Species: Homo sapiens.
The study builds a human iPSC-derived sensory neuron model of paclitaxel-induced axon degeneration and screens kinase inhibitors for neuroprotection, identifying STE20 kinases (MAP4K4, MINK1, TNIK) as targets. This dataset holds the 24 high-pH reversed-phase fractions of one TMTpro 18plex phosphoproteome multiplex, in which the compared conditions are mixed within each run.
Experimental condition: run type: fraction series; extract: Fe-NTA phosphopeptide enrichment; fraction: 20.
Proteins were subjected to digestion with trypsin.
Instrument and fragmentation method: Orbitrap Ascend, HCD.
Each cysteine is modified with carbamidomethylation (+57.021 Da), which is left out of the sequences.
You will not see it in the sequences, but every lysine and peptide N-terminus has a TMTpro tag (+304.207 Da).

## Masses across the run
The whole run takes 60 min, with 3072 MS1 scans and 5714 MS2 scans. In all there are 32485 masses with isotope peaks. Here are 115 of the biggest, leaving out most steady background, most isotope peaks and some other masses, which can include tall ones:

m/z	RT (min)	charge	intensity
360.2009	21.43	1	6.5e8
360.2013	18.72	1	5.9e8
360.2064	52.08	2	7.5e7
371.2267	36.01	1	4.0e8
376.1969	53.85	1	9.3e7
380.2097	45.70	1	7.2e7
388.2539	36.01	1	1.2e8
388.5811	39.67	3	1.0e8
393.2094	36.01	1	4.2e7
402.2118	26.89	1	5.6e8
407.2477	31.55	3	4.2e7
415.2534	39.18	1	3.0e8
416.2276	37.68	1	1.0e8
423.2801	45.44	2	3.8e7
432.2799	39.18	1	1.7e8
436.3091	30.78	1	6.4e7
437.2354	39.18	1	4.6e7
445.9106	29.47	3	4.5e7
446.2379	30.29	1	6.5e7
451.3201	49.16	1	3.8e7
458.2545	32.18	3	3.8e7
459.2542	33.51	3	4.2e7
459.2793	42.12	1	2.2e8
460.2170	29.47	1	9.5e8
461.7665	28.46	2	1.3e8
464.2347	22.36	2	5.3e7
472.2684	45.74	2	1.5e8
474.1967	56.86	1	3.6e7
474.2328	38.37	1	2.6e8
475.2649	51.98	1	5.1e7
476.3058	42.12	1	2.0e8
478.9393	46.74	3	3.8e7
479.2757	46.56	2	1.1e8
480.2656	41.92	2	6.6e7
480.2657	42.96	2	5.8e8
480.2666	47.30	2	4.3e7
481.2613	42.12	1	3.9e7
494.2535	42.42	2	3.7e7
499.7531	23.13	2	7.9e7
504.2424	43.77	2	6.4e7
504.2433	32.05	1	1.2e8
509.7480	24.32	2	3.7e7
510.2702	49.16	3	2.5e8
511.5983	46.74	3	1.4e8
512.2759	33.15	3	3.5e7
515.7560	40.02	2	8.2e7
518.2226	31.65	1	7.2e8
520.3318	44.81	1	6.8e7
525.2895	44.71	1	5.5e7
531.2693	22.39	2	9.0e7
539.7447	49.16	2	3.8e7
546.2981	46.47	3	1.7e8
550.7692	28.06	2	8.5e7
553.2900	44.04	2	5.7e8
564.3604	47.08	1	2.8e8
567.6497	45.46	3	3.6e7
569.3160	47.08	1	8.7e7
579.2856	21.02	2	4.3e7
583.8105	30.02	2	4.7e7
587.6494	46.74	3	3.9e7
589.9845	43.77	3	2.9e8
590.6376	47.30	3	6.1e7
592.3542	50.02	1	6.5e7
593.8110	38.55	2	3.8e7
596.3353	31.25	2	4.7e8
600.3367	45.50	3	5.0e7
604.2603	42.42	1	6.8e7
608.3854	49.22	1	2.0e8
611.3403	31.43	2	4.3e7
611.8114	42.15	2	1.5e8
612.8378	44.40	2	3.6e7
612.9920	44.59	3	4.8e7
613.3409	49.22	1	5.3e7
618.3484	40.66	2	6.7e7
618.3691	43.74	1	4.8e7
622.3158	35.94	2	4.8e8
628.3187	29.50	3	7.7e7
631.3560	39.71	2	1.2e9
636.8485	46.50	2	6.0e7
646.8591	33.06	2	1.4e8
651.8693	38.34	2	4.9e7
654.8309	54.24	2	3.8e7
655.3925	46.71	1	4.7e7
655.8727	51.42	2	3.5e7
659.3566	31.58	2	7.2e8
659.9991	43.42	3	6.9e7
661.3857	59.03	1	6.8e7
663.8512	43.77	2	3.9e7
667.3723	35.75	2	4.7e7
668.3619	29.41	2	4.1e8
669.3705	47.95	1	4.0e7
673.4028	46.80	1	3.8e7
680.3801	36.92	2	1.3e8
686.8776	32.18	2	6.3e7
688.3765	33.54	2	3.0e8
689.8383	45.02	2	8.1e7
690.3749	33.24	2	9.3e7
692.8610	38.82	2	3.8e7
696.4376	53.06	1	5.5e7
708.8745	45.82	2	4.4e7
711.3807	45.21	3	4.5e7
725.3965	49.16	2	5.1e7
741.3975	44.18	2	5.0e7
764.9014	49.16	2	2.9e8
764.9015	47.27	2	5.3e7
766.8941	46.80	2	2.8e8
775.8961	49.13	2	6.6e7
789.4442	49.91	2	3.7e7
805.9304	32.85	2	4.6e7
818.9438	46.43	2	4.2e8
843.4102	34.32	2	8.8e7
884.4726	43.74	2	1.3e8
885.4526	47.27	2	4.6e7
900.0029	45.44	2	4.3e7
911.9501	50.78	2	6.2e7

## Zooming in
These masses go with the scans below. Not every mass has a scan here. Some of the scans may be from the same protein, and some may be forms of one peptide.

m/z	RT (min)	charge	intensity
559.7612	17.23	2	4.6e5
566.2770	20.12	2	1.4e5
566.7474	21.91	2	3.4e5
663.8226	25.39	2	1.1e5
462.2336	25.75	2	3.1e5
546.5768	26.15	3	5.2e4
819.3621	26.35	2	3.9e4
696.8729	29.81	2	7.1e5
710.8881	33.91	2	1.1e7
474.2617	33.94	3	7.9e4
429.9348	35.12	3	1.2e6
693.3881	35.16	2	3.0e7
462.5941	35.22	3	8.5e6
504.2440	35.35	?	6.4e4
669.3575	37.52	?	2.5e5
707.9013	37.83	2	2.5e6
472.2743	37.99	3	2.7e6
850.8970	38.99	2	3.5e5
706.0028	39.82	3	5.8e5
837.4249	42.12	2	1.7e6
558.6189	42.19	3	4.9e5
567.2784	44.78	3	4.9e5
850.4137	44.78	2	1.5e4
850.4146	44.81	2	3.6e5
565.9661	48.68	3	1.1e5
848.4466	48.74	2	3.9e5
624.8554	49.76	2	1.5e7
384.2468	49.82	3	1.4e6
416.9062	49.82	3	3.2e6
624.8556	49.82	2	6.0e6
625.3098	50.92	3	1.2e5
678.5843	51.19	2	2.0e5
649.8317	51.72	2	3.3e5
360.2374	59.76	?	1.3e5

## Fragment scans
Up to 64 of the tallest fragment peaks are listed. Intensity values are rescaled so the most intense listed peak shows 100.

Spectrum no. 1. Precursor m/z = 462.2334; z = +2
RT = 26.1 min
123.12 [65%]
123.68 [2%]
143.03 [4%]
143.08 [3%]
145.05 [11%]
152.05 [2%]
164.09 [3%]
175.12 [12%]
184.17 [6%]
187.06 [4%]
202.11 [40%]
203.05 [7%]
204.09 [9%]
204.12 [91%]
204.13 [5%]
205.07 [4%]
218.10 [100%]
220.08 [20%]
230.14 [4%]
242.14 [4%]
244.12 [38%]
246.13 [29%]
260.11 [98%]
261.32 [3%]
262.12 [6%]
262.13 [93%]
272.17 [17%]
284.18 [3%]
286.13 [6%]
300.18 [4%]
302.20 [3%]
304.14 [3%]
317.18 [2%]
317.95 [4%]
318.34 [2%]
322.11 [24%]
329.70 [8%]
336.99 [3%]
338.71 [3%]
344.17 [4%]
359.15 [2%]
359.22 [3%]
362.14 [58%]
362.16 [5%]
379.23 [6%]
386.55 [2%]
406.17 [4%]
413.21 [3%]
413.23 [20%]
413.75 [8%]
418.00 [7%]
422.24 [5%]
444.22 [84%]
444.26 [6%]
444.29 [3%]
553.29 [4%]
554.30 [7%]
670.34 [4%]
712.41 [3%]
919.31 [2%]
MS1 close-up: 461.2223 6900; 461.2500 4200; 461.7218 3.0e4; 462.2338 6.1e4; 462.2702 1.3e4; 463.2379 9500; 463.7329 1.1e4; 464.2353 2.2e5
Peptide matches: no reliable match

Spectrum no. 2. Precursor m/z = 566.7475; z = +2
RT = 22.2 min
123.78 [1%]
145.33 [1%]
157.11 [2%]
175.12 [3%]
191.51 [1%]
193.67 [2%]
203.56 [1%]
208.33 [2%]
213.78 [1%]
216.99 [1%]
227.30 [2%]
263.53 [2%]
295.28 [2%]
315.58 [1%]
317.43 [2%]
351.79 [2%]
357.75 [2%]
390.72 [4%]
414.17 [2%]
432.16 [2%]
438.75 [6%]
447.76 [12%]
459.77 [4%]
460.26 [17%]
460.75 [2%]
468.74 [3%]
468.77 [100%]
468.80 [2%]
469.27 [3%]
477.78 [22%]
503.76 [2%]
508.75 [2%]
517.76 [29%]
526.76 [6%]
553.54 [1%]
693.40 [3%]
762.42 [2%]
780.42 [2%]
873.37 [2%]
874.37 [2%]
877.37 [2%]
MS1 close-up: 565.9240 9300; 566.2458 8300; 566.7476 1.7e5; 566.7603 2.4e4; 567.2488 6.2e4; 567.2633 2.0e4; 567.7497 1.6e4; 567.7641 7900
Peptide matches: no reliable match

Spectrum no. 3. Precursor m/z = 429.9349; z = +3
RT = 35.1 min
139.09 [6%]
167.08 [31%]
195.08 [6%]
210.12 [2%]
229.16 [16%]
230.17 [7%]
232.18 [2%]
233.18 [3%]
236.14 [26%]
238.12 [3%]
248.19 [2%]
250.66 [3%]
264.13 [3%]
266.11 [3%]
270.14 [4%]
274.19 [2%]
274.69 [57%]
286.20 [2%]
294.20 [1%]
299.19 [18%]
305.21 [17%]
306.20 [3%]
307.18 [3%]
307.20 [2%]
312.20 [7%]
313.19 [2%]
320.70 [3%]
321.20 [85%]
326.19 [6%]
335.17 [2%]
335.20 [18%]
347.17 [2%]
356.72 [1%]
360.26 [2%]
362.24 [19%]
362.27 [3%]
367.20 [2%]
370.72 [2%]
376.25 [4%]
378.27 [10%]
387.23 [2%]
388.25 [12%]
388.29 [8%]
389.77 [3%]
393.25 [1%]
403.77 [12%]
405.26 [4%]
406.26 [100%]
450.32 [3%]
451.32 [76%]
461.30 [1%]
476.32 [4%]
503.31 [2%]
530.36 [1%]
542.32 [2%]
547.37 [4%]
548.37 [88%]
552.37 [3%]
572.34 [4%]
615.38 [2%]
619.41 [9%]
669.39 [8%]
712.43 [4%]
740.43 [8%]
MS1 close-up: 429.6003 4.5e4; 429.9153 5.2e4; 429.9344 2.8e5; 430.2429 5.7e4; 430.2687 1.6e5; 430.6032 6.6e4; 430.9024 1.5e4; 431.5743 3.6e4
Peptide matches: {"TPS(-18.01)PAPK": "85%", "anything else": "15%"}
Source protein: Putative methyltransferase NSUN5C (NSUN5P2, Q63ZY6) (or a close relative)
Annotated peaks: 139.09 internal-PS(-18.01)-CO, 167.08 internal-PS(-18.01), 238.12 internal-S(-18.01)PA, 264.13 internal-PS(-18.01)P, 274.69 y2++, 305.21 intact tag, 335.17 internal-PS(-18.01)PA, 378.27 a1, 406.26 b1, 451.32 y1, 503.31 b2, 530.36 y2-H2O, 548.37 y2, 572.34 b3, 619.41 y3, 669.39 b4, 712.43 a5, 740.43 b5

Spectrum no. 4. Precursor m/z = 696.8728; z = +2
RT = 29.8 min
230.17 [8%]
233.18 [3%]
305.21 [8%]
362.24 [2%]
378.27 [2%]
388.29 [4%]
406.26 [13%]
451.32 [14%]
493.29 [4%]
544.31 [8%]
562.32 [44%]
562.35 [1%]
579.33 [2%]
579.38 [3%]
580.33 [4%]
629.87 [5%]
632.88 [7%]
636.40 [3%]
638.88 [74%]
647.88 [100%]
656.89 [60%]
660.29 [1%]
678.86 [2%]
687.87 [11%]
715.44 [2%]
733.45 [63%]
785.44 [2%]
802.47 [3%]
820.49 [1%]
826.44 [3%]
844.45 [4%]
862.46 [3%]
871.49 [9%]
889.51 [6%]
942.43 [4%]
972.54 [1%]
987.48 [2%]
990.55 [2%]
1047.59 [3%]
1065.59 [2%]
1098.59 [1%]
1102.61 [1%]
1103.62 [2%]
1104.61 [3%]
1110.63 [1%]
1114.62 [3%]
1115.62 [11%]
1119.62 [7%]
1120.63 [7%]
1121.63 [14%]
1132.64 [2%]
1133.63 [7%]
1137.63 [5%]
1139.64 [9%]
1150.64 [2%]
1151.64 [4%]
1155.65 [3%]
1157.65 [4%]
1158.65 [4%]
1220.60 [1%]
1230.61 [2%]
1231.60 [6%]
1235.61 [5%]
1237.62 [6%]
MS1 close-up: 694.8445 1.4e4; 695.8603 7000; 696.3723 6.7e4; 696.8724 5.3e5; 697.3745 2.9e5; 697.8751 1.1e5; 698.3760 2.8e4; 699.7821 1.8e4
Peptide matches: {"TSS(+79.97)PGQK": "95%"}
Source protein: Transcription initiation factor TFIID subunit 3 (TAF3, Q5VWG9)
Annotated peaks: 305.21 intact tag, 378.27 a1, 406.26 b1, 451.32 y1, 493.29 b2, 562.32 b3-H3PO4, 562.35 y2-NH3, 579.38 y2, 636.40 y3, 647.88 precursor-H3PO4++, 660.29 b3, 687.87 precursor-H2O++, 715.44 y4-H2O, 733.45 y4, 802.47 y5-H3PO4, 844.45 b6-H3PO4, 889.51 y6-H3PO4, 942.43 b6, 987.48 y6

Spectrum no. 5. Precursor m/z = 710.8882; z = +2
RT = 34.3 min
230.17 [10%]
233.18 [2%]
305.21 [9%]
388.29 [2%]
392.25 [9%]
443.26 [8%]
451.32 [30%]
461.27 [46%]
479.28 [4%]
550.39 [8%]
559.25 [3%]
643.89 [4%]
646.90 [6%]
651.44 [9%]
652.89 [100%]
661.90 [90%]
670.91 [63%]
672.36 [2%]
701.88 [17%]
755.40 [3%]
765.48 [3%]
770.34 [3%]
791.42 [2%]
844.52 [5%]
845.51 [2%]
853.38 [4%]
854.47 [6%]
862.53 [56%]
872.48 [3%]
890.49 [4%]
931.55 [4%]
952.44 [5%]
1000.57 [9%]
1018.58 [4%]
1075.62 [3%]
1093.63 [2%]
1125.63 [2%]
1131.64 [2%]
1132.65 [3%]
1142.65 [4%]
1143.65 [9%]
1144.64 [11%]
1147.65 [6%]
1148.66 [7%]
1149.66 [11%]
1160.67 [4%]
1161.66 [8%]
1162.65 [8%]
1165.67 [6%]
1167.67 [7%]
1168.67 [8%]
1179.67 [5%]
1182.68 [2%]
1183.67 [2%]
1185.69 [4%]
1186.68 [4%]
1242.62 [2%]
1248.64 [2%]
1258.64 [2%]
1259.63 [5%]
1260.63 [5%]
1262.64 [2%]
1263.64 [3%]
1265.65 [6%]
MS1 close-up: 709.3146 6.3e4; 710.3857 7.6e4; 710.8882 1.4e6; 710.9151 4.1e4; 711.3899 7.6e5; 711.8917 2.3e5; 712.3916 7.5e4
Peptide matches: {"SS(+79.97)PNTVK": "99%"}
Source protein: Muscarinic acetylcholine receptor M1 (CHRM1, P11229)
Annotated peaks: 305.21 intact tag, 392.25 b1, 451.32 y1, 461.27 b2-H3PO4, 550.39 y2, 559.25 b2, 651.44 y3, 661.90 precursor-H3PO4++, 672.36 b4-H3PO4, 701.88 precursor-H2O++, 765.48 y4, 770.34 b4, 844.52 y5-H2O, 845.51 y5-NH3, 853.38 b5-H2O, 862.53 y5, 872.48 b6-H3PO4, 931.55 y6-H3PO4, 952.44 b6-H2O

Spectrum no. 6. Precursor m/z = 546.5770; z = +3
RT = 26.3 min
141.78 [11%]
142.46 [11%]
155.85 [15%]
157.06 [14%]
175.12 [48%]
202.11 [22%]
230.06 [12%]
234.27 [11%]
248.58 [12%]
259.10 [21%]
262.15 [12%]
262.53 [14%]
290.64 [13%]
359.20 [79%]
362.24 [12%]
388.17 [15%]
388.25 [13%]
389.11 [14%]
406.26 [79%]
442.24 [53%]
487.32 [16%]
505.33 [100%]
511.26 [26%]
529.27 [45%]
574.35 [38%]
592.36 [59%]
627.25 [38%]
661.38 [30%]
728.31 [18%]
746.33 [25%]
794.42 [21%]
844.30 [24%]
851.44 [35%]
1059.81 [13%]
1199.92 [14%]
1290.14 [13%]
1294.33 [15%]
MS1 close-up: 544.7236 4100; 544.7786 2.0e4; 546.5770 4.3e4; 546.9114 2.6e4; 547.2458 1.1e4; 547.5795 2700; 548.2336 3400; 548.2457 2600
Peptide matches: {"TVSSDGCST(+79.97)PSR": "95%"}
Source protein: TP53-binding protein 1 (TP53BP1, Q12888)
Annotated peaks: 175.12 y1, 262.15 y2, 359.20 y3, 406.26 b1, 442.24 y4-H3PO4, 487.32 b2-H2O, 505.33 b2, 529.27 y5-H3PO4, 574.35 b3-H2O, 592.36 b3, 627.25 y5, 661.38 b4-H2O, 746.33 y7-H3PO4, 794.42 b5, 844.30 y7, 851.44 b6

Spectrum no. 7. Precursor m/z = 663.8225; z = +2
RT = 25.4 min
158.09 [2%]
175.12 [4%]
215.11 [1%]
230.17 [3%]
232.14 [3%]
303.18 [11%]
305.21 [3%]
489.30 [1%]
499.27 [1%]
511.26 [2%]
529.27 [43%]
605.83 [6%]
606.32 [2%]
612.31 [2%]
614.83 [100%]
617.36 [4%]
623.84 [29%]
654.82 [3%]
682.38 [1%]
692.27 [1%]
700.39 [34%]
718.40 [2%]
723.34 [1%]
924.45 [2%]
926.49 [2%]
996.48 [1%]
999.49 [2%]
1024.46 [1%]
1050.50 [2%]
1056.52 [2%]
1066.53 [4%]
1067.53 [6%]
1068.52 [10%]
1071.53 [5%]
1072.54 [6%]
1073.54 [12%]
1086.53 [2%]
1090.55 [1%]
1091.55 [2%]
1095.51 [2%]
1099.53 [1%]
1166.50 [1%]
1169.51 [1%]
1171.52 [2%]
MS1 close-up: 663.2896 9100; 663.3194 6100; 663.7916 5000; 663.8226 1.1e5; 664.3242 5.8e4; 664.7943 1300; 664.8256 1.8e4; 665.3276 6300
Peptide matches: {"PSQT(+79.97)PEAGR": "99%"}
Source protein: Capping protein-inhibiting regulator of actin dynamics (CRACD, Q6ZU35)
Annotated peaks: 158.09 y1-NH3, 175.12 y1, 215.11 y2-NH3, 232.14 y2, 303.18 y3, 305.21 intact tag, 489.30 b2, 511.26 y5-H2O, 529.27 y5, 612.31 y6-H3PO4, 614.83 precursor-H3PO4++, 617.36 b3, 654.82 precursor-H2O++, 692.27 y6-H2O, 700.39 b4-H3PO4, 926.49 b6-H3PO4, 1024.46 b6, 1095.51 b7

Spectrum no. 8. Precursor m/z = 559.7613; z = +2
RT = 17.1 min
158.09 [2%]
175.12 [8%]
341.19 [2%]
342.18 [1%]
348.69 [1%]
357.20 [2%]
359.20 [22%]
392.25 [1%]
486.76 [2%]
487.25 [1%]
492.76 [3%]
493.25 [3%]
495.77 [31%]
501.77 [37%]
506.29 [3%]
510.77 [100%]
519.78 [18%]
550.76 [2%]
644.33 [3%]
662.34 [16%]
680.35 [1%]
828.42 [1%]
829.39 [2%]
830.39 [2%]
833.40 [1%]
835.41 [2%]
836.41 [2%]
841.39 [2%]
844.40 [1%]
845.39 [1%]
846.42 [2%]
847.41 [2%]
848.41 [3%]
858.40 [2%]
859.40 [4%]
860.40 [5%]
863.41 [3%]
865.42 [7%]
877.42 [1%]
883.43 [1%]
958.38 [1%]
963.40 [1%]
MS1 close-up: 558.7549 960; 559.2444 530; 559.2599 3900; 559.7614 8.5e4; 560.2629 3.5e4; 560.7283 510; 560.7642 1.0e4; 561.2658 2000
Peptide matches: {"SNSS(+79.97)PSR": "35%", "anything else": "65%"}
Source protein: E3 ubiquitin-protein ligase RBBP6 (RBBP6, Q7Z6E9) (or a close relative), if the peptide is right
Annotated peaks: 158.09 y1-NH3, 175.12 y1, 341.19 y3-H2O, 342.18 y3-NH3, 359.20 y3, 392.25 b1, 506.29 b2, 510.77 precursor-H3PO4++, 550.76 precursor-H2O++, 662.34 b4-H3PO4, 846.42 b6-H3PO4

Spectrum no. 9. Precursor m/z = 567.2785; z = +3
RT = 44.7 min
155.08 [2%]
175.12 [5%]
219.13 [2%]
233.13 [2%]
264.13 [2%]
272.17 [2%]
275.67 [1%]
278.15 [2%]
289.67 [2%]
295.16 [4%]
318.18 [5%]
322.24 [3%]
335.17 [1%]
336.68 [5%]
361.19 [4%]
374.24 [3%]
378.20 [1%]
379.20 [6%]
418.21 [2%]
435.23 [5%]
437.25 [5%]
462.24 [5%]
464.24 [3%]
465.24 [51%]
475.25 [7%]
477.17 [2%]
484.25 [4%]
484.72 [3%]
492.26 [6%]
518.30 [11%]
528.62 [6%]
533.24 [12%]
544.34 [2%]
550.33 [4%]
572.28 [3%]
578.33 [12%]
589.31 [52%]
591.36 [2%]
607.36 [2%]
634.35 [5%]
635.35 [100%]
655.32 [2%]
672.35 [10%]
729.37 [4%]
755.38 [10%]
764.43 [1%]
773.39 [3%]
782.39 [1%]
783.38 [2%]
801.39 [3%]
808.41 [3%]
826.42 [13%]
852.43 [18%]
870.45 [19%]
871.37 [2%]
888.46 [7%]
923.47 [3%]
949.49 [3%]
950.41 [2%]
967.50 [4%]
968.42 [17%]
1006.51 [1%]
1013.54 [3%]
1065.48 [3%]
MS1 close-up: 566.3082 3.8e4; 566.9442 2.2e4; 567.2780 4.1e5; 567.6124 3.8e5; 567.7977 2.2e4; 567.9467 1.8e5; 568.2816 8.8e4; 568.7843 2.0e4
Peptide matches: {"CLGPPTT(+79.97)PGPYR": "98%"}
Source protein: DNA-3-methyladenine glycosylase (MPG, P29372)
Annotated peaks: 155.08 internal-GP, 175.12 y1, 295.16 y5++, 336.68 y6-H3PO4++, 418.21 y3-NH3, 435.23 y3, 437.25 a1, 465.24 b1, 477.17 internal-PPTT(+79.97), 484.25 y9-H3PO4++, 484.72 y8++, 492.26 y4, 533.24 y9++, 550.33 a2, 572.28 y5-NH3, 578.33 b2, 589.31 y5, 607.36 a3, 635.35 b3, 672.35 y6-H3PO4, 773.39 y7-H3PO4, 870.45 y8-H3PO4, 871.37 y7, 950.41 y8-H2O, 967.50 y9-H3PO4, 968.42 y8, 1013.54 b7-H3PO4, 1065.48 y9

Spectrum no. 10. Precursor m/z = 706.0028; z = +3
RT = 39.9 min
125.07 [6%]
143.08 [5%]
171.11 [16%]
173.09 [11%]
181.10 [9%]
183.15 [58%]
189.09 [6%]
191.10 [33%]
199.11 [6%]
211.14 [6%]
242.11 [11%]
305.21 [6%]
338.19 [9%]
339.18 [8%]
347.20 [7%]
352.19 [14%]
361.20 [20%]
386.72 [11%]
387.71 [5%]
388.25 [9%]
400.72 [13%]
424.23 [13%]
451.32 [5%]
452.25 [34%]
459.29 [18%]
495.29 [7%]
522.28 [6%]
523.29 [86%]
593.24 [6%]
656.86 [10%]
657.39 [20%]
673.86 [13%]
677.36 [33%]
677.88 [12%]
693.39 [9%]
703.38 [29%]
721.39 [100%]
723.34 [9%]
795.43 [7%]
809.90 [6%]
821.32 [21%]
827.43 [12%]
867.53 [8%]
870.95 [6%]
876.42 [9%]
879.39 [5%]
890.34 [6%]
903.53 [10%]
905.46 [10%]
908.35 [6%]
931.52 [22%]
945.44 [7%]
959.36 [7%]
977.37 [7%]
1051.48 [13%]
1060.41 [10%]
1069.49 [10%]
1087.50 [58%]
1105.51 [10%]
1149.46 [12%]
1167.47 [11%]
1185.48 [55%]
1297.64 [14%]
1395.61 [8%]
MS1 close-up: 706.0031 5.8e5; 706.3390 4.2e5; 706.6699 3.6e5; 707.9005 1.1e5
Peptide matches: {"M(+15.99)APTPIPTRS(+79.97)PSDSSTA": "95%"}
Source protein: Drebrin (DBN1, Q16643)
Annotated peaks: 171.11 internal-PT-CO, 173.09 y2-H2O, 181.10 internal-PT-H2O, 183.15 internal-PI-CO, 189.09 internal-ST, 191.10 y2, 199.11 internal-PT, 211.14 internal-PI, 305.21 intact tag, 452.25 b1, 459.29 b2-CH4SO, 495.29 a2, 523.29 b2, 593.24 y11++, 657.39 b4-CH4SO, 677.88 b10-H3PO4++, 693.39 a4, 703.38 b4-H2O, 721.39 b4, 809.90 b12-H2O++, 827.43 b13-H3PO4++, 867.53 b6-CH4SO, 870.95 b14-H3PO4++, 876.42 b13++, 903.53 a6, 931.52 b6, 1087.50 y11-H3PO4, 1167.47 y11-H2O, 1185.48 y11, 1297.64 y13-H3PO4, 1395.61 y13

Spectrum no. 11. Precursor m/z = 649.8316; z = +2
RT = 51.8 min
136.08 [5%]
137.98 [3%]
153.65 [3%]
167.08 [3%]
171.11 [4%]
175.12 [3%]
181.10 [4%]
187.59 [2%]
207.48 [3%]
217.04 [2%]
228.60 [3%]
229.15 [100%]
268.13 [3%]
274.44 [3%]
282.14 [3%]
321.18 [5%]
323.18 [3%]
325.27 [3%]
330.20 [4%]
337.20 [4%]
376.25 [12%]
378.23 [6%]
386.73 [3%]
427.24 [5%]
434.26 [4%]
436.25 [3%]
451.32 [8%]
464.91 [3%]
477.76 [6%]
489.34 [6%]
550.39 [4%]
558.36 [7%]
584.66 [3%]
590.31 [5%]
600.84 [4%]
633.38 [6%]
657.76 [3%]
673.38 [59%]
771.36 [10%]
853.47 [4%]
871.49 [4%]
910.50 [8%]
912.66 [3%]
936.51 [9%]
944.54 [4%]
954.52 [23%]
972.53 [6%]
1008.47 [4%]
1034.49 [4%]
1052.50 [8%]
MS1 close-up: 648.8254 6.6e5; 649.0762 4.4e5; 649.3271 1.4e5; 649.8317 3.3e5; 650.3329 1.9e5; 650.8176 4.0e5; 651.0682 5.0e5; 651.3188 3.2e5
Peptide matches: {"ALS(+79.97)DPTTPL": "99%"}
Source protein: Rho guanine nucleotide exchange factor 40 (ARHGEF40, Q8TER5)
Annotated peaks: 229.15 y2, 330.20 y3, 376.25 b1, 489.34 b2, 558.36 b3-H3PO4, 600.84 precursor-H3PO4++, 673.38 b4-H3PO4, 771.36 b4, 871.49 b6-H3PO4, 972.53 b7-H3PO4, 1052.50 b7-H2O

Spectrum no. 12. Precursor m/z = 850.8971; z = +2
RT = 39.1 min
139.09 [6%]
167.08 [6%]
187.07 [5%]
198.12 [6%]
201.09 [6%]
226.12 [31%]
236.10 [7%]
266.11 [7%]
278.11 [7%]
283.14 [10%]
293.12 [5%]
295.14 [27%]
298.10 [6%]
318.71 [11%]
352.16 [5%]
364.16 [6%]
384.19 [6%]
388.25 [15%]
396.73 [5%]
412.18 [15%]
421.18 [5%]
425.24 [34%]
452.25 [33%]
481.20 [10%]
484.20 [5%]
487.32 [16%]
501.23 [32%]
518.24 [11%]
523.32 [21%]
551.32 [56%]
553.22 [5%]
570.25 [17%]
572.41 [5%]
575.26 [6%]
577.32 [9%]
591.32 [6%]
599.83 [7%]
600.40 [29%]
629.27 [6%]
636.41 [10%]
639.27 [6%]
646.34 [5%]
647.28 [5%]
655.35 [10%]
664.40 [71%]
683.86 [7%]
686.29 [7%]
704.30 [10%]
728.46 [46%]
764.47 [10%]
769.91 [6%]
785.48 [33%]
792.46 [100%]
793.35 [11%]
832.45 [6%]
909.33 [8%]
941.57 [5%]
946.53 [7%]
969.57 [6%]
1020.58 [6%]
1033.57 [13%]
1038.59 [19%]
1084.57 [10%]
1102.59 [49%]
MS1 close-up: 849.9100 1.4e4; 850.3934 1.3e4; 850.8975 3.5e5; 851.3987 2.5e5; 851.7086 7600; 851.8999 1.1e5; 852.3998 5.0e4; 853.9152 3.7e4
Peptide matches: {"M(+15.99)VIQGPSS(+79.97)PQGEA": "98%"}
Source protein: TP53-binding protein 1 (TP53BP1, Q12888)
Annotated peaks: 187.07 internal-GE, 198.12 internal-PQ-CO, 201.09 y2-H2O, 226.12 internal-PQ, 283.14 internal-QGP, 412.18 internal-PQGE, 452.25 b1, 484.20 y5-NH3, 487.32 b2-CH4SO, 501.23 y5, 523.32 a2, 551.32 b2, 570.25 y6-H3PO4, 600.40 b3-CH4SO, 636.41 a3, 664.40 b3, 728.46 b4-CH4SO, 764.47 a4, 785.48 b5-CH4SO, 792.46 b4, 832.45 b5-NH3, 909.33 y9, 946.53 b6, 969.57 b7-CH4SO, 1033.57 b7, 1102.59 b8-H3PO4

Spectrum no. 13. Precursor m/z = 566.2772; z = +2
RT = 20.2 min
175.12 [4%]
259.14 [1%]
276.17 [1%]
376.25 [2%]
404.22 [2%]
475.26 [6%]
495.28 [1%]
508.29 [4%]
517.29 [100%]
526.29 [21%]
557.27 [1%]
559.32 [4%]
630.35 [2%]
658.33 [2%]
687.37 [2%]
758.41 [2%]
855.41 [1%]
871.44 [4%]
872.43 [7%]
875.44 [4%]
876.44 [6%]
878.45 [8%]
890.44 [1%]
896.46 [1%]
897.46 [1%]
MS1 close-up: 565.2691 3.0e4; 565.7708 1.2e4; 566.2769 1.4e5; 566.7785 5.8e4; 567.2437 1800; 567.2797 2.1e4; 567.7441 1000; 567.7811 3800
Peptide matches: {"ANS(+79.97)AGATR": "99%"}
Source protein: Gelsolin (GSN, P06396)
Annotated peaks: 175.12 y1, 259.14 y2-NH3, 276.17 y2, 376.25 b1, 404.22 y4, 475.26 y5, 517.29 precursor-H3PO4++, 557.27 precursor-H2O++, 559.32 b3-H3PO4, 630.35 b4-H3PO4, 658.33 y7-H3PO4, 687.37 b5-H3PO4, 758.41 b6-H3PO4

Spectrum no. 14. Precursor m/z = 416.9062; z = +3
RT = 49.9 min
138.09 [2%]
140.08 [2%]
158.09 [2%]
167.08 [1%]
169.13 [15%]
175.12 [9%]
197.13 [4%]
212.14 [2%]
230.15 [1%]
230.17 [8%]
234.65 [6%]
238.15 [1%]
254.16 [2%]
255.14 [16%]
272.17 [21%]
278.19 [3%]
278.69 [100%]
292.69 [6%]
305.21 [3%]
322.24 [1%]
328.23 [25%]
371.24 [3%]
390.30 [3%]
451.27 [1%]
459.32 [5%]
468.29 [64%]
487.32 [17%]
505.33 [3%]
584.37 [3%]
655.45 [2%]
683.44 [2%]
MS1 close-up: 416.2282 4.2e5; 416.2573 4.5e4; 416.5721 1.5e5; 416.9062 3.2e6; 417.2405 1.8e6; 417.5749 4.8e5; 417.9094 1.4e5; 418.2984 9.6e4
Peptide matches: {"LS(+79.97)PVPVPR": "99%"}
Source protein: RNA-binding protein Raly (RALY, Q9UKM9)
Annotated peaks: 158.09 y1-NH3, 169.13 internal-PV-CO, 175.12 y1, 197.13 internal-PV, 234.65 y4++, 254.16 y2-H2O, 255.14 y2-NH3, 272.17 y2, 305.21 intact tag, 371.24 y3, 390.30 a1, 451.27 y4-NH3, 468.29 y4, 487.32 b2-H3PO4, 584.37 b3-H3PO4, 683.44 b4-H3PO4

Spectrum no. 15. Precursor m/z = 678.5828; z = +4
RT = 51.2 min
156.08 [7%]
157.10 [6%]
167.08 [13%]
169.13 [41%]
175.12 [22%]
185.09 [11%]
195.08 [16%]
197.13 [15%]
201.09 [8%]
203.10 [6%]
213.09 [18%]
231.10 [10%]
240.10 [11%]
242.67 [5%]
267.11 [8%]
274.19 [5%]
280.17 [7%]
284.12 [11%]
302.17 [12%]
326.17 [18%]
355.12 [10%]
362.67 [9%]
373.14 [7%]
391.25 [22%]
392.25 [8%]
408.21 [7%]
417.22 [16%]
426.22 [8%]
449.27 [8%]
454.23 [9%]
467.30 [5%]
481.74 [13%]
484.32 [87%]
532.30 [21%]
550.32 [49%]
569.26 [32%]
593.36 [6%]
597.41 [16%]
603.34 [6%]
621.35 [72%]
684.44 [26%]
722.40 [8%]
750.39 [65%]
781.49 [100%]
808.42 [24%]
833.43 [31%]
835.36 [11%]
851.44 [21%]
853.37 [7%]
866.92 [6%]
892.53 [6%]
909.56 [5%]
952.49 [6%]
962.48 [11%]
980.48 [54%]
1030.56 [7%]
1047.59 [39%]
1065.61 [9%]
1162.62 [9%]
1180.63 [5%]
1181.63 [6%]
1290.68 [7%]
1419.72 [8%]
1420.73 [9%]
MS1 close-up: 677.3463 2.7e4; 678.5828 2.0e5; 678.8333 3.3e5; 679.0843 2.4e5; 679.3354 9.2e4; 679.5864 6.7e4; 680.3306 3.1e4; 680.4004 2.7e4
Peptide matches: {"SGTAETEPVEQDSS(+79.97)QPSLPLVR": "50%", "SGTAETEPVEQDS(+79.97)SQPSLPLVR": "45%"}
Too few site-determining ions to place the modification firmly.
Source protein: TP53-binding protein 1 (TP53BP1, Q12888)
Annotated peaks, assuming the first: 157.10 internal-PS-CO, 167.08 internal-PS-H2O, 169.13 internal-PV-CO, 175.12 y1, 185.09 internal-PS, 197.13 internal-PV, 201.09 internal-AE, 203.10 internal-ET-CO, 213.09 internal-ET-H2O, 231.10 internal-ET, 242.67 y4++, 274.19 y2, 326.17 internal-EPV, 355.12 internal-EQD-H2O, 373.14 internal-EQD, 391.25 y7++, 392.25 b1, 449.27 b2, 454.23 internal-PVEQ, 467.30 y4-NH3, 484.32 y4, 532.30 b3-H2O, 550.32 b3, 569.26 internal-PVEQD, 593.36 a4, 597.41 y5, 603.34 b4-H2O, 621.35 b4, 684.44 y6, 722.40 a5, 750.39 b5, 781.49 y7, 833.43 b6-H2O, 851.44 b6, 892.53 y8-NH3, 909.56 y8, 952.49 a7, 962.48 b7-H2O, 980.48 b7, 1065.61 y10-H3PO4, 1180.63 y11-H3PO4, 1181.63 y11-H3PO4 isotope

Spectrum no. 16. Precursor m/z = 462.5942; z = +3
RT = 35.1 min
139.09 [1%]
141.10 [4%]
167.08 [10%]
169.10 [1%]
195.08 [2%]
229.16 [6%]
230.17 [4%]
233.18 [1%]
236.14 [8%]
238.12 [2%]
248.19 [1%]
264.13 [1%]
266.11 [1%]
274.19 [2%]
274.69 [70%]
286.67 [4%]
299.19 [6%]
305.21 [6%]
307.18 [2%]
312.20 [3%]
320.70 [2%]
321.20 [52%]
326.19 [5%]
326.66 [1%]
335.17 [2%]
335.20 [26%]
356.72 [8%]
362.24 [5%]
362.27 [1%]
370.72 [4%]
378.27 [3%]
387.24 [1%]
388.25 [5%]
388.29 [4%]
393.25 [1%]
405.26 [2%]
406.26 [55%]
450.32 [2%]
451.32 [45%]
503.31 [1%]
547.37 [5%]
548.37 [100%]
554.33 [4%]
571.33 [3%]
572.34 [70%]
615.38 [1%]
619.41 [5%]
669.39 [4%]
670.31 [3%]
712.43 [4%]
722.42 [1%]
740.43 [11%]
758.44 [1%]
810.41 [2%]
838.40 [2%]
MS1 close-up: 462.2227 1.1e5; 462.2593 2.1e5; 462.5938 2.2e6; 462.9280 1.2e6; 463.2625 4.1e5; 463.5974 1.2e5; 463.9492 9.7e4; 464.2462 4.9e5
Against scan 3, this peptide measures about 97.98 Da heavier. Shared peaks include that scan's b1, b2, y1, y2, y2++ and y3. Shifted by that mass: that scan's b3 to 670.31, b5 to 838.40.
Peptide matches: {"TPS(+79.97)PAPK": "99%"}
Source protein: Putative methyltransferase NSUN5C (NSUN5P2, Q63ZY6) (or a close relative)
Annotated peaks: 141.10 internal-PA-CO, 169.10 internal-PA, 274.69 y2++, 305.21 intact tag, 378.27 a1, 406.26 b1, 451.32 y1, 503.31 b2, 548.37 y2, 572.34 b3-H3PO4, 619.41 y3, 669.39 b4-H3PO4, 670.31 b3, 740.43 b5-H3PO4, 810.41 a5, 838.40 b5

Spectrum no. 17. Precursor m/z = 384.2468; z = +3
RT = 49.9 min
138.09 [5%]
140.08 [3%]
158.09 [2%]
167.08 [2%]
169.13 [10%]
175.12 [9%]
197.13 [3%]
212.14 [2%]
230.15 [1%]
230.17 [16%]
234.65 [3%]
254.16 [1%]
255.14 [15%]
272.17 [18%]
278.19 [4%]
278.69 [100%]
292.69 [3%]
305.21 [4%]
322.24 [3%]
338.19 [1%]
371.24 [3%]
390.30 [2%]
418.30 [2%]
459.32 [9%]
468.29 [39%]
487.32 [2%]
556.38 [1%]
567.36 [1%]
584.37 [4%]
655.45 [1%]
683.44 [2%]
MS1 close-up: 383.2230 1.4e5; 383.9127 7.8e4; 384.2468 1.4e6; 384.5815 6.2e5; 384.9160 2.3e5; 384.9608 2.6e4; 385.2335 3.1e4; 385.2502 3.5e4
Compared with scan 14, the neutral mass is about 97.98 Da lighter. Shared peaks include scan 14's y1, y2, y3, y4 and y4++.
Peptide matches: {"LS(-18.01)PVPVPR": "90%"}
Source protein: RNA-binding protein Raly (RALY, Q9UKM9)
Annotated peaks: 158.09 y1-NH3, 167.08 internal-S(-18.01)P, 169.13 internal-PV-CO, 175.12 y1, 197.13 internal-PV, 234.65 y4++, 254.16 y2-H2O, 255.14 y2-NH3, 272.17 y2, 305.21 intact tag, 371.24 y3, 390.30 a1, 418.30 b1, 459.32 a2, 468.29 y4, 487.32 b2, 556.38 a3, 567.36 y5, 584.37 b3, 655.45 a4, 683.44 b4

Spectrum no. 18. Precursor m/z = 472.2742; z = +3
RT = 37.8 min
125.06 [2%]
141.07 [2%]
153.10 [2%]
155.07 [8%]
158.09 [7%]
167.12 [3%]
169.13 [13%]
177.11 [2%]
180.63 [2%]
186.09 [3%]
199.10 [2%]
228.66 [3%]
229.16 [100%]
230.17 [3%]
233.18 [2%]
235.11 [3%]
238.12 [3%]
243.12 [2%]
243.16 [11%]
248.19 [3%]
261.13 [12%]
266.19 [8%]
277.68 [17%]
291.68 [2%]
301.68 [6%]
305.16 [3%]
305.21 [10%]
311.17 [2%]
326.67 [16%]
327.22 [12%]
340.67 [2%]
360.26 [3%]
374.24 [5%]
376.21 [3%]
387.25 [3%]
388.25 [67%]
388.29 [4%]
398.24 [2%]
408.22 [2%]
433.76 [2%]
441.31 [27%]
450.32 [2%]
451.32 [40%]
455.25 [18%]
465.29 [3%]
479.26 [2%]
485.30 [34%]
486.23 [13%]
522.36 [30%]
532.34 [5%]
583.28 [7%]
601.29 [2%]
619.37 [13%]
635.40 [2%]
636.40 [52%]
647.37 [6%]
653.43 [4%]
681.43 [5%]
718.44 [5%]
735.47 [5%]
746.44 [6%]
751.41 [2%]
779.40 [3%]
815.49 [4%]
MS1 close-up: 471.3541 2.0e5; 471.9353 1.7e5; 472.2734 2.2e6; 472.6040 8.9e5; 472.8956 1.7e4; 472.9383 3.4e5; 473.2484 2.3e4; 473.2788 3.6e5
Peptide matches: {"T(+79.97)PPVNAK": "90%"}
Source protein: Capping protein-inhibiting regulator of actin dynamics (CRACD, Q6ZU35)
Annotated peaks: 305.21 intact tag, 311.17 internal-PVN, 408.22 internal-PPVN, 451.32 y1, 465.29 y6++, 479.26 internal-PPVNA, 485.30 b2-H3PO4, 486.23 b1, 522.36 y2, 583.28 b2, 619.37 y3-NH3, 636.40 y3, 681.43 b4-H3PO4, 718.44 y4-NH3, 735.47 y4, 751.41 a4, 779.40 b4, 815.49 y5-NH3

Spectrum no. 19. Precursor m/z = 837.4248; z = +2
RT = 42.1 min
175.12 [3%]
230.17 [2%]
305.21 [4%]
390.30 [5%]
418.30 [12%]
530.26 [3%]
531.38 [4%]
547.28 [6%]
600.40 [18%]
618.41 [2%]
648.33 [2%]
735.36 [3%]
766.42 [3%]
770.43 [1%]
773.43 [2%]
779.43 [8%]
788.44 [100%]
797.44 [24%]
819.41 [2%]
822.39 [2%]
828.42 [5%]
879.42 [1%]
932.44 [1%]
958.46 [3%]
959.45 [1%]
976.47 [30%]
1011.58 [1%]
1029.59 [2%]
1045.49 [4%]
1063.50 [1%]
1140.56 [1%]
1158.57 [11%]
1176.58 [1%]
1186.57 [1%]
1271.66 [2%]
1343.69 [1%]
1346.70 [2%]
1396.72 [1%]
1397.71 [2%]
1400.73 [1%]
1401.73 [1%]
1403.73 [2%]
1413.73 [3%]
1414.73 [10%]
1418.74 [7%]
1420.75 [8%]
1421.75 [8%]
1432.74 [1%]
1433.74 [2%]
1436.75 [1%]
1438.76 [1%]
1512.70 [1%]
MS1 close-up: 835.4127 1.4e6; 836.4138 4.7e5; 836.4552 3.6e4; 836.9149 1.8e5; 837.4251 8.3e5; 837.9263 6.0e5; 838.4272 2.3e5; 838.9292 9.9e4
Peptide matches: {"IIS(+79.97)PGSSTPSSTR": "99%"}
Source protein: Regulation of nuclear pre-mRNA domain-containing protein 2 (RPRD2, Q5VT52)
Annotated peaks: 175.12 y1, 305.21 intact tag, 390.30 a1, 418.30 b1, 530.26 y5-NH3, 531.38 b2, 547.28 y5, 600.40 b3-H3PO4, 648.33 y6, 735.36 y7, 788.44 precursor-H3PO4++, 822.39 y8, 828.42 precursor-H2O++, 879.42 y9, 958.46 y10-H2O, 959.45 y10-NH3, 976.47 y10, 1029.59 b8-H3PO4, 1045.49 y11-H3PO4, 1158.57 y12-H3PO4

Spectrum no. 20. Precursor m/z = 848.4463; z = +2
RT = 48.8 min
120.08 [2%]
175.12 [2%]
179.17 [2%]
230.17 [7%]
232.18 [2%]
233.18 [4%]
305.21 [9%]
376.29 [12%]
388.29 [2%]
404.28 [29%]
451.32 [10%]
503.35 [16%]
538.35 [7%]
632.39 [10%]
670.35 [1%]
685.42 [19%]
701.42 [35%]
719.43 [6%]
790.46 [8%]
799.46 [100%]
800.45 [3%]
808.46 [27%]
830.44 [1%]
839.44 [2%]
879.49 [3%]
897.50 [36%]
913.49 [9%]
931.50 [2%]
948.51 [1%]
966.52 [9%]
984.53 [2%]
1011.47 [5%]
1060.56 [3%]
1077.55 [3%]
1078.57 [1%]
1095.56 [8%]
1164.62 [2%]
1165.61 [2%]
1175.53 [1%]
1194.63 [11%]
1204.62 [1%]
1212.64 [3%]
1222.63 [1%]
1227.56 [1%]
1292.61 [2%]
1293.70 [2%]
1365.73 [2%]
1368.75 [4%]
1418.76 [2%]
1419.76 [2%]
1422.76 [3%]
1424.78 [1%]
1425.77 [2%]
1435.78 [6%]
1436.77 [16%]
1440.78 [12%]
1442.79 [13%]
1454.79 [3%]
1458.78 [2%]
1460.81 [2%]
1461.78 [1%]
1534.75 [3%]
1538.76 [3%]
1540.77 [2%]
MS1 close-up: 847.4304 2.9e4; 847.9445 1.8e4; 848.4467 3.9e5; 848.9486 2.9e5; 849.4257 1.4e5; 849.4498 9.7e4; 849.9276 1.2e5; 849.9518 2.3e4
Peptide matches: {"VVES(+79.97)PDFSK": "99%"}
Source protein: SEC23-interacting protein (SEC23IP, Q9Y6Y8)
Annotated peaks: 120.08 immonium F, 305.21 intact tag, 376.29 a1, 404.28 b1, 451.32 y1, 503.35 b2, 538.35 y2, 632.39 b3, 685.42 y3, 701.42 b4-H3PO4, 799.46 precursor-H3PO4++, 800.45 y4, 839.44 precursor-H2O++, 879.49 y5-H2O, 897.50 y5, 913.49 b6-H3PO4, 966.52 y6-H3PO4, 1011.47 b6, 1060.56 b7-H3PO4, 1095.56 y7-H3PO4, 1175.53 y7-H2O, 1194.63 y8-H3PO4, 1227.56 b8-H2O, 1292.61 y8

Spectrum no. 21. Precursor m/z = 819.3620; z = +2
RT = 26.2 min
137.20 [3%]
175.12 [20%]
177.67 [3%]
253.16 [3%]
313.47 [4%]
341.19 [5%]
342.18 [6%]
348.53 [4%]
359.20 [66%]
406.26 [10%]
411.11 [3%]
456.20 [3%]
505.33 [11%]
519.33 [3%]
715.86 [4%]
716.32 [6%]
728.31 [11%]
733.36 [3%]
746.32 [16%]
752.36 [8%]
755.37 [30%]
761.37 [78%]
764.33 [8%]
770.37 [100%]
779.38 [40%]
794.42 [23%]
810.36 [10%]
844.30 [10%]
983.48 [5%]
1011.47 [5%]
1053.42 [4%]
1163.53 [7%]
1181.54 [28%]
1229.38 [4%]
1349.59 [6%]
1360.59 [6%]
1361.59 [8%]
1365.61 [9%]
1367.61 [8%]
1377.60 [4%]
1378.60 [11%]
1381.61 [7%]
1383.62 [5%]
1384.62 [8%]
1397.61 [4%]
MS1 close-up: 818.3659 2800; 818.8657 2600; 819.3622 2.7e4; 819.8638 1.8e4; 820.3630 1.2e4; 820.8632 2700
Same neutral mass as scan 6, at another charge and at about the same time. Shared peaks include that scan's b1, b2, b5, y1, y3 and y7.
Peptide matches: {"TVSSDGCST(+79.97)PSR": "90%", "TVSSDGCS(+79.97)TPSR": "10%"}
Too few site-determining ions to place the modification firmly.
Source protein: TP53-binding protein 1 (TP53BP1, Q12888)
Annotated peaks, assuming the first: 175.12 y1, 341.19 y3-H2O, 342.18 y3-NH3, 359.20 y3, 406.26 b1, 505.33 b2, 746.32 y7-H3PO4, 770.37 precursor-H3PO4++, 794.42 b5, 810.36 precursor-H2O++, 844.30 y7, 983.48 a7, 1011.47 b7, 1181.54 b9-H3PO4

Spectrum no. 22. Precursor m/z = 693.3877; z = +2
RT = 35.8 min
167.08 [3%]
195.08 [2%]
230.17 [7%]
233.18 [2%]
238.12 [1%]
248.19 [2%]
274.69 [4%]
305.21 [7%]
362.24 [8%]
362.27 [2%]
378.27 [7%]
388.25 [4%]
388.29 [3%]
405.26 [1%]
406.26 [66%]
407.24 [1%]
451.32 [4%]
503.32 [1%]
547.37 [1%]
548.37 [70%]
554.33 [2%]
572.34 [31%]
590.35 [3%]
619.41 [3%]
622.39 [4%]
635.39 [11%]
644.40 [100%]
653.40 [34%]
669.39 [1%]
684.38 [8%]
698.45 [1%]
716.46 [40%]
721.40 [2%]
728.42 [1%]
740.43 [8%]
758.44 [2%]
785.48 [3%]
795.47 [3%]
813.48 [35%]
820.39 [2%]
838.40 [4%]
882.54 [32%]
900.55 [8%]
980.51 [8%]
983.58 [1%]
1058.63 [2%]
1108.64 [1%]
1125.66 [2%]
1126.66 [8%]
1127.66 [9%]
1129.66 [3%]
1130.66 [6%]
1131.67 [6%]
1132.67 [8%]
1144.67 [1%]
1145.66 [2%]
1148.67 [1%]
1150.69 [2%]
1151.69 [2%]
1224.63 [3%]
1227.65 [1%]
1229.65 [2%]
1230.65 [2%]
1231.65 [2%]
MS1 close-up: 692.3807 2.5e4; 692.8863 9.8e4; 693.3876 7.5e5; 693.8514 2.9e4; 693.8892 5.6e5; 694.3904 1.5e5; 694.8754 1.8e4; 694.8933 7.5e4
Same neutral mass as scan 16, at another charge. Shared peaks include scan 16's b1, b2, b5, y1, y2 and y3.
Peptide matches: {"TPS(+79.97)PAPK": "99%"}
Source protein: Putative methyltransferase NSUN5C (NSUN5P2, Q63ZY6) (or a close relative)
Annotated peaks: 305.21 intact tag, 378.27 a1, 406.26 b1, 451.32 y1, 503.32 b2, 548.37 y2, 572.34 b3-H3PO4, 619.41 y3, 644.40 precursor-H3PO4++, 669.39 b4-H3PO4, 684.38 precursor-H2O++, 698.45 y4-H2O, 716.46 y4, 740.43 b5-H3PO4, 785.48 y5-H3PO4, 820.39 b5-H2O, 838.40 b5, 882.54 y6-H3PO4, 980.51 y6

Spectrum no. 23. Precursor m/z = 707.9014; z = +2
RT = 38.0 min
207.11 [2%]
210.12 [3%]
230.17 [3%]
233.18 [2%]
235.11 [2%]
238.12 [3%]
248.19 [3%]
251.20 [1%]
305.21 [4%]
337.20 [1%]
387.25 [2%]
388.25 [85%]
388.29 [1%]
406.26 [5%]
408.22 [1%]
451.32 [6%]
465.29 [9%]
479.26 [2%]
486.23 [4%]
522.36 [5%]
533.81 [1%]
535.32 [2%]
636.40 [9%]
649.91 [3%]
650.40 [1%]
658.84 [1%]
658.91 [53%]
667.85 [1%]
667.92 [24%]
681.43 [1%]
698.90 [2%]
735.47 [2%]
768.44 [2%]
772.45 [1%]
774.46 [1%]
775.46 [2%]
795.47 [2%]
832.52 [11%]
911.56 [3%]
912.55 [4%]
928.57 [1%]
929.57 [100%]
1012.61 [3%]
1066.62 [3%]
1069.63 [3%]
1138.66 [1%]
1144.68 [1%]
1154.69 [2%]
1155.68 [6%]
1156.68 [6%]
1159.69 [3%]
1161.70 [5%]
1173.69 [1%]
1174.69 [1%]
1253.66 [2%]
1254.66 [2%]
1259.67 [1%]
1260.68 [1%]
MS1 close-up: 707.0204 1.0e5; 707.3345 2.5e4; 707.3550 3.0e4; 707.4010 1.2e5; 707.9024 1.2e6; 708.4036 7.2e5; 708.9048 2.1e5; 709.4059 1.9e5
The same neutral mass as scan 18, in a different charge state and at about the same time. Shared peaks include that scan's b1, y1, y2, y3, y4 and y6++.
Peptide matches: {"T(+79.97)PPVNAK": "99%"}
Source protein: Capping protein-inhibiting regulator of actin dynamics (CRACD, Q6ZU35)
Annotated peaks: 305.21 intact tag, 408.22 internal-PPVN, 451.32 y1, 465.29 y6++, 479.26 internal-PPVNA, 486.23 b1, 522.36 y2, 636.40 y3, 658.91 precursor-H3PO4++, 681.43 b4-H3PO4, 698.90 precursor-H2O++, 735.47 y4, 795.47 b5-H3PO4, 832.52 y5, 912.55 y6-NH3, 929.57 y6

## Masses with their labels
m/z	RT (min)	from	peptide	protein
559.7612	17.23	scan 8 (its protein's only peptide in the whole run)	SNSS(+79.97)PSR (only a guess)	RBBP6 (or a close relative), if the peptide is right (rests on one peptide)
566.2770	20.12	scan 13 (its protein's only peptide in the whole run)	ANS(+79.97)AGATR	GSN (rests on one peptide)
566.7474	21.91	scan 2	unassigned	-
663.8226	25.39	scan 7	PSQT(+79.97)PEAGR	CRACD
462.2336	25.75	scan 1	unassigned	-
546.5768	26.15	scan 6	TVSSDGCST(+79.97)PSR	TP53BP1
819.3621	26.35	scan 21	TVSSDGCST(+79.97)PSR (site uncertain)	TP53BP1
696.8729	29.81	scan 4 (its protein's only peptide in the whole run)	TSS(+79.97)PGQK	TAF3 (rests on one peptide)
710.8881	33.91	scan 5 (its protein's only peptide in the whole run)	SS(+79.97)PNTVK	CHRM1 (rests on one peptide)
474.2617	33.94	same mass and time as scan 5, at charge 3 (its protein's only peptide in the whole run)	SS(+79.97)PNTVK	CHRM1 (rests on one peptide)
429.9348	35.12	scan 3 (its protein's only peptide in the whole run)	TPS(-18.01)PAPK	NSUN5P2 (or a close relative) (rests on one peptide)
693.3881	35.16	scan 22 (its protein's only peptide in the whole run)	TPS(+79.97)PAPK	NSUN5P2 (or a close relative) (rests on one peptide)
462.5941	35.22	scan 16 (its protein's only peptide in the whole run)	TPS(+79.97)PAPK	NSUN5P2 (or a close relative) (rests on one peptide)
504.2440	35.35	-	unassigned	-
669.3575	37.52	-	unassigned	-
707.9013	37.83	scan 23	T(+79.97)PPVNAK	CRACD
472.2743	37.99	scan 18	T(+79.97)PPVNAK	CRACD
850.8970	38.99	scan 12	M(+15.99)VIQGPSS(+79.97)PQGEA	TP53BP1
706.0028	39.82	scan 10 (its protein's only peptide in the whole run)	M(+15.99)APTPIPTRS(+79.97)PSDSSTA	DBN1 (rests on one peptide)
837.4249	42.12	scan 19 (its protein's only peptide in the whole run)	IIS(+79.97)PGSSTPSSTR	RPRD2 (rests on one peptide)
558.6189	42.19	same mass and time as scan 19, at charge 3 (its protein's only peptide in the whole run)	IIS(+79.97)PGSSTPSSTR	RPRD2 (rests on one peptide)
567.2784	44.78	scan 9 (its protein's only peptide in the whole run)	CLGPPTT(+79.97)PGPYR	MPG (rests on one peptide)
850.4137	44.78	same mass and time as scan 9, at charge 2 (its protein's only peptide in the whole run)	CLGPPTT(+79.97)PGPYR	MPG (rests on one peptide)
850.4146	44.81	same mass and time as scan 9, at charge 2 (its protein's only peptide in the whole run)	CLGPPTT(+79.97)PGPYR	MPG (rests on one peptide)
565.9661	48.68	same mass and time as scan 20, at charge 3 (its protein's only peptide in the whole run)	VVES(+79.97)PDFSK	SEC23IP (rests on one peptide)
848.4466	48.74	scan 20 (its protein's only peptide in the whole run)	VVES(+79.97)PDFSK	SEC23IP (rests on one peptide)
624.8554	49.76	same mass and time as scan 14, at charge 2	LS(+79.97)PVPVPR	RALY
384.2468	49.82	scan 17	LS(-18.01)PVPVPR	RALY
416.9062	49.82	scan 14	LS(+79.97)PVPVPR	RALY
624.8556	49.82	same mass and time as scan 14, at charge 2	LS(+79.97)PVPVPR	RALY
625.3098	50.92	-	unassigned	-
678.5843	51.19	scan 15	SGTAETEPVEQDSS(+79.97)QPSLPLVR (site uncertain)	TP53BP1
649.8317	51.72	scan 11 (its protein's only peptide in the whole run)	ALS(+79.97)DPTTPL	ARHGEF40 (rests on one peptide)
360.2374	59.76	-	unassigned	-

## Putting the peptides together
- Scans 6, 12, 15 and 21: 3 peptides of TP53-binding protein 1 (TP53BP1, Q12888). These scans cover residues 313-324, 818-839 and 1107-1119 of its 1972 residues.
- Scans 7, 18 and 23: 2 peptides of Capping protein-inhibiting regulator of actin dynamics (CRACD, Q6ZU35). These scans cover residues 712-718 and 1053-1061 of its 1233 residues.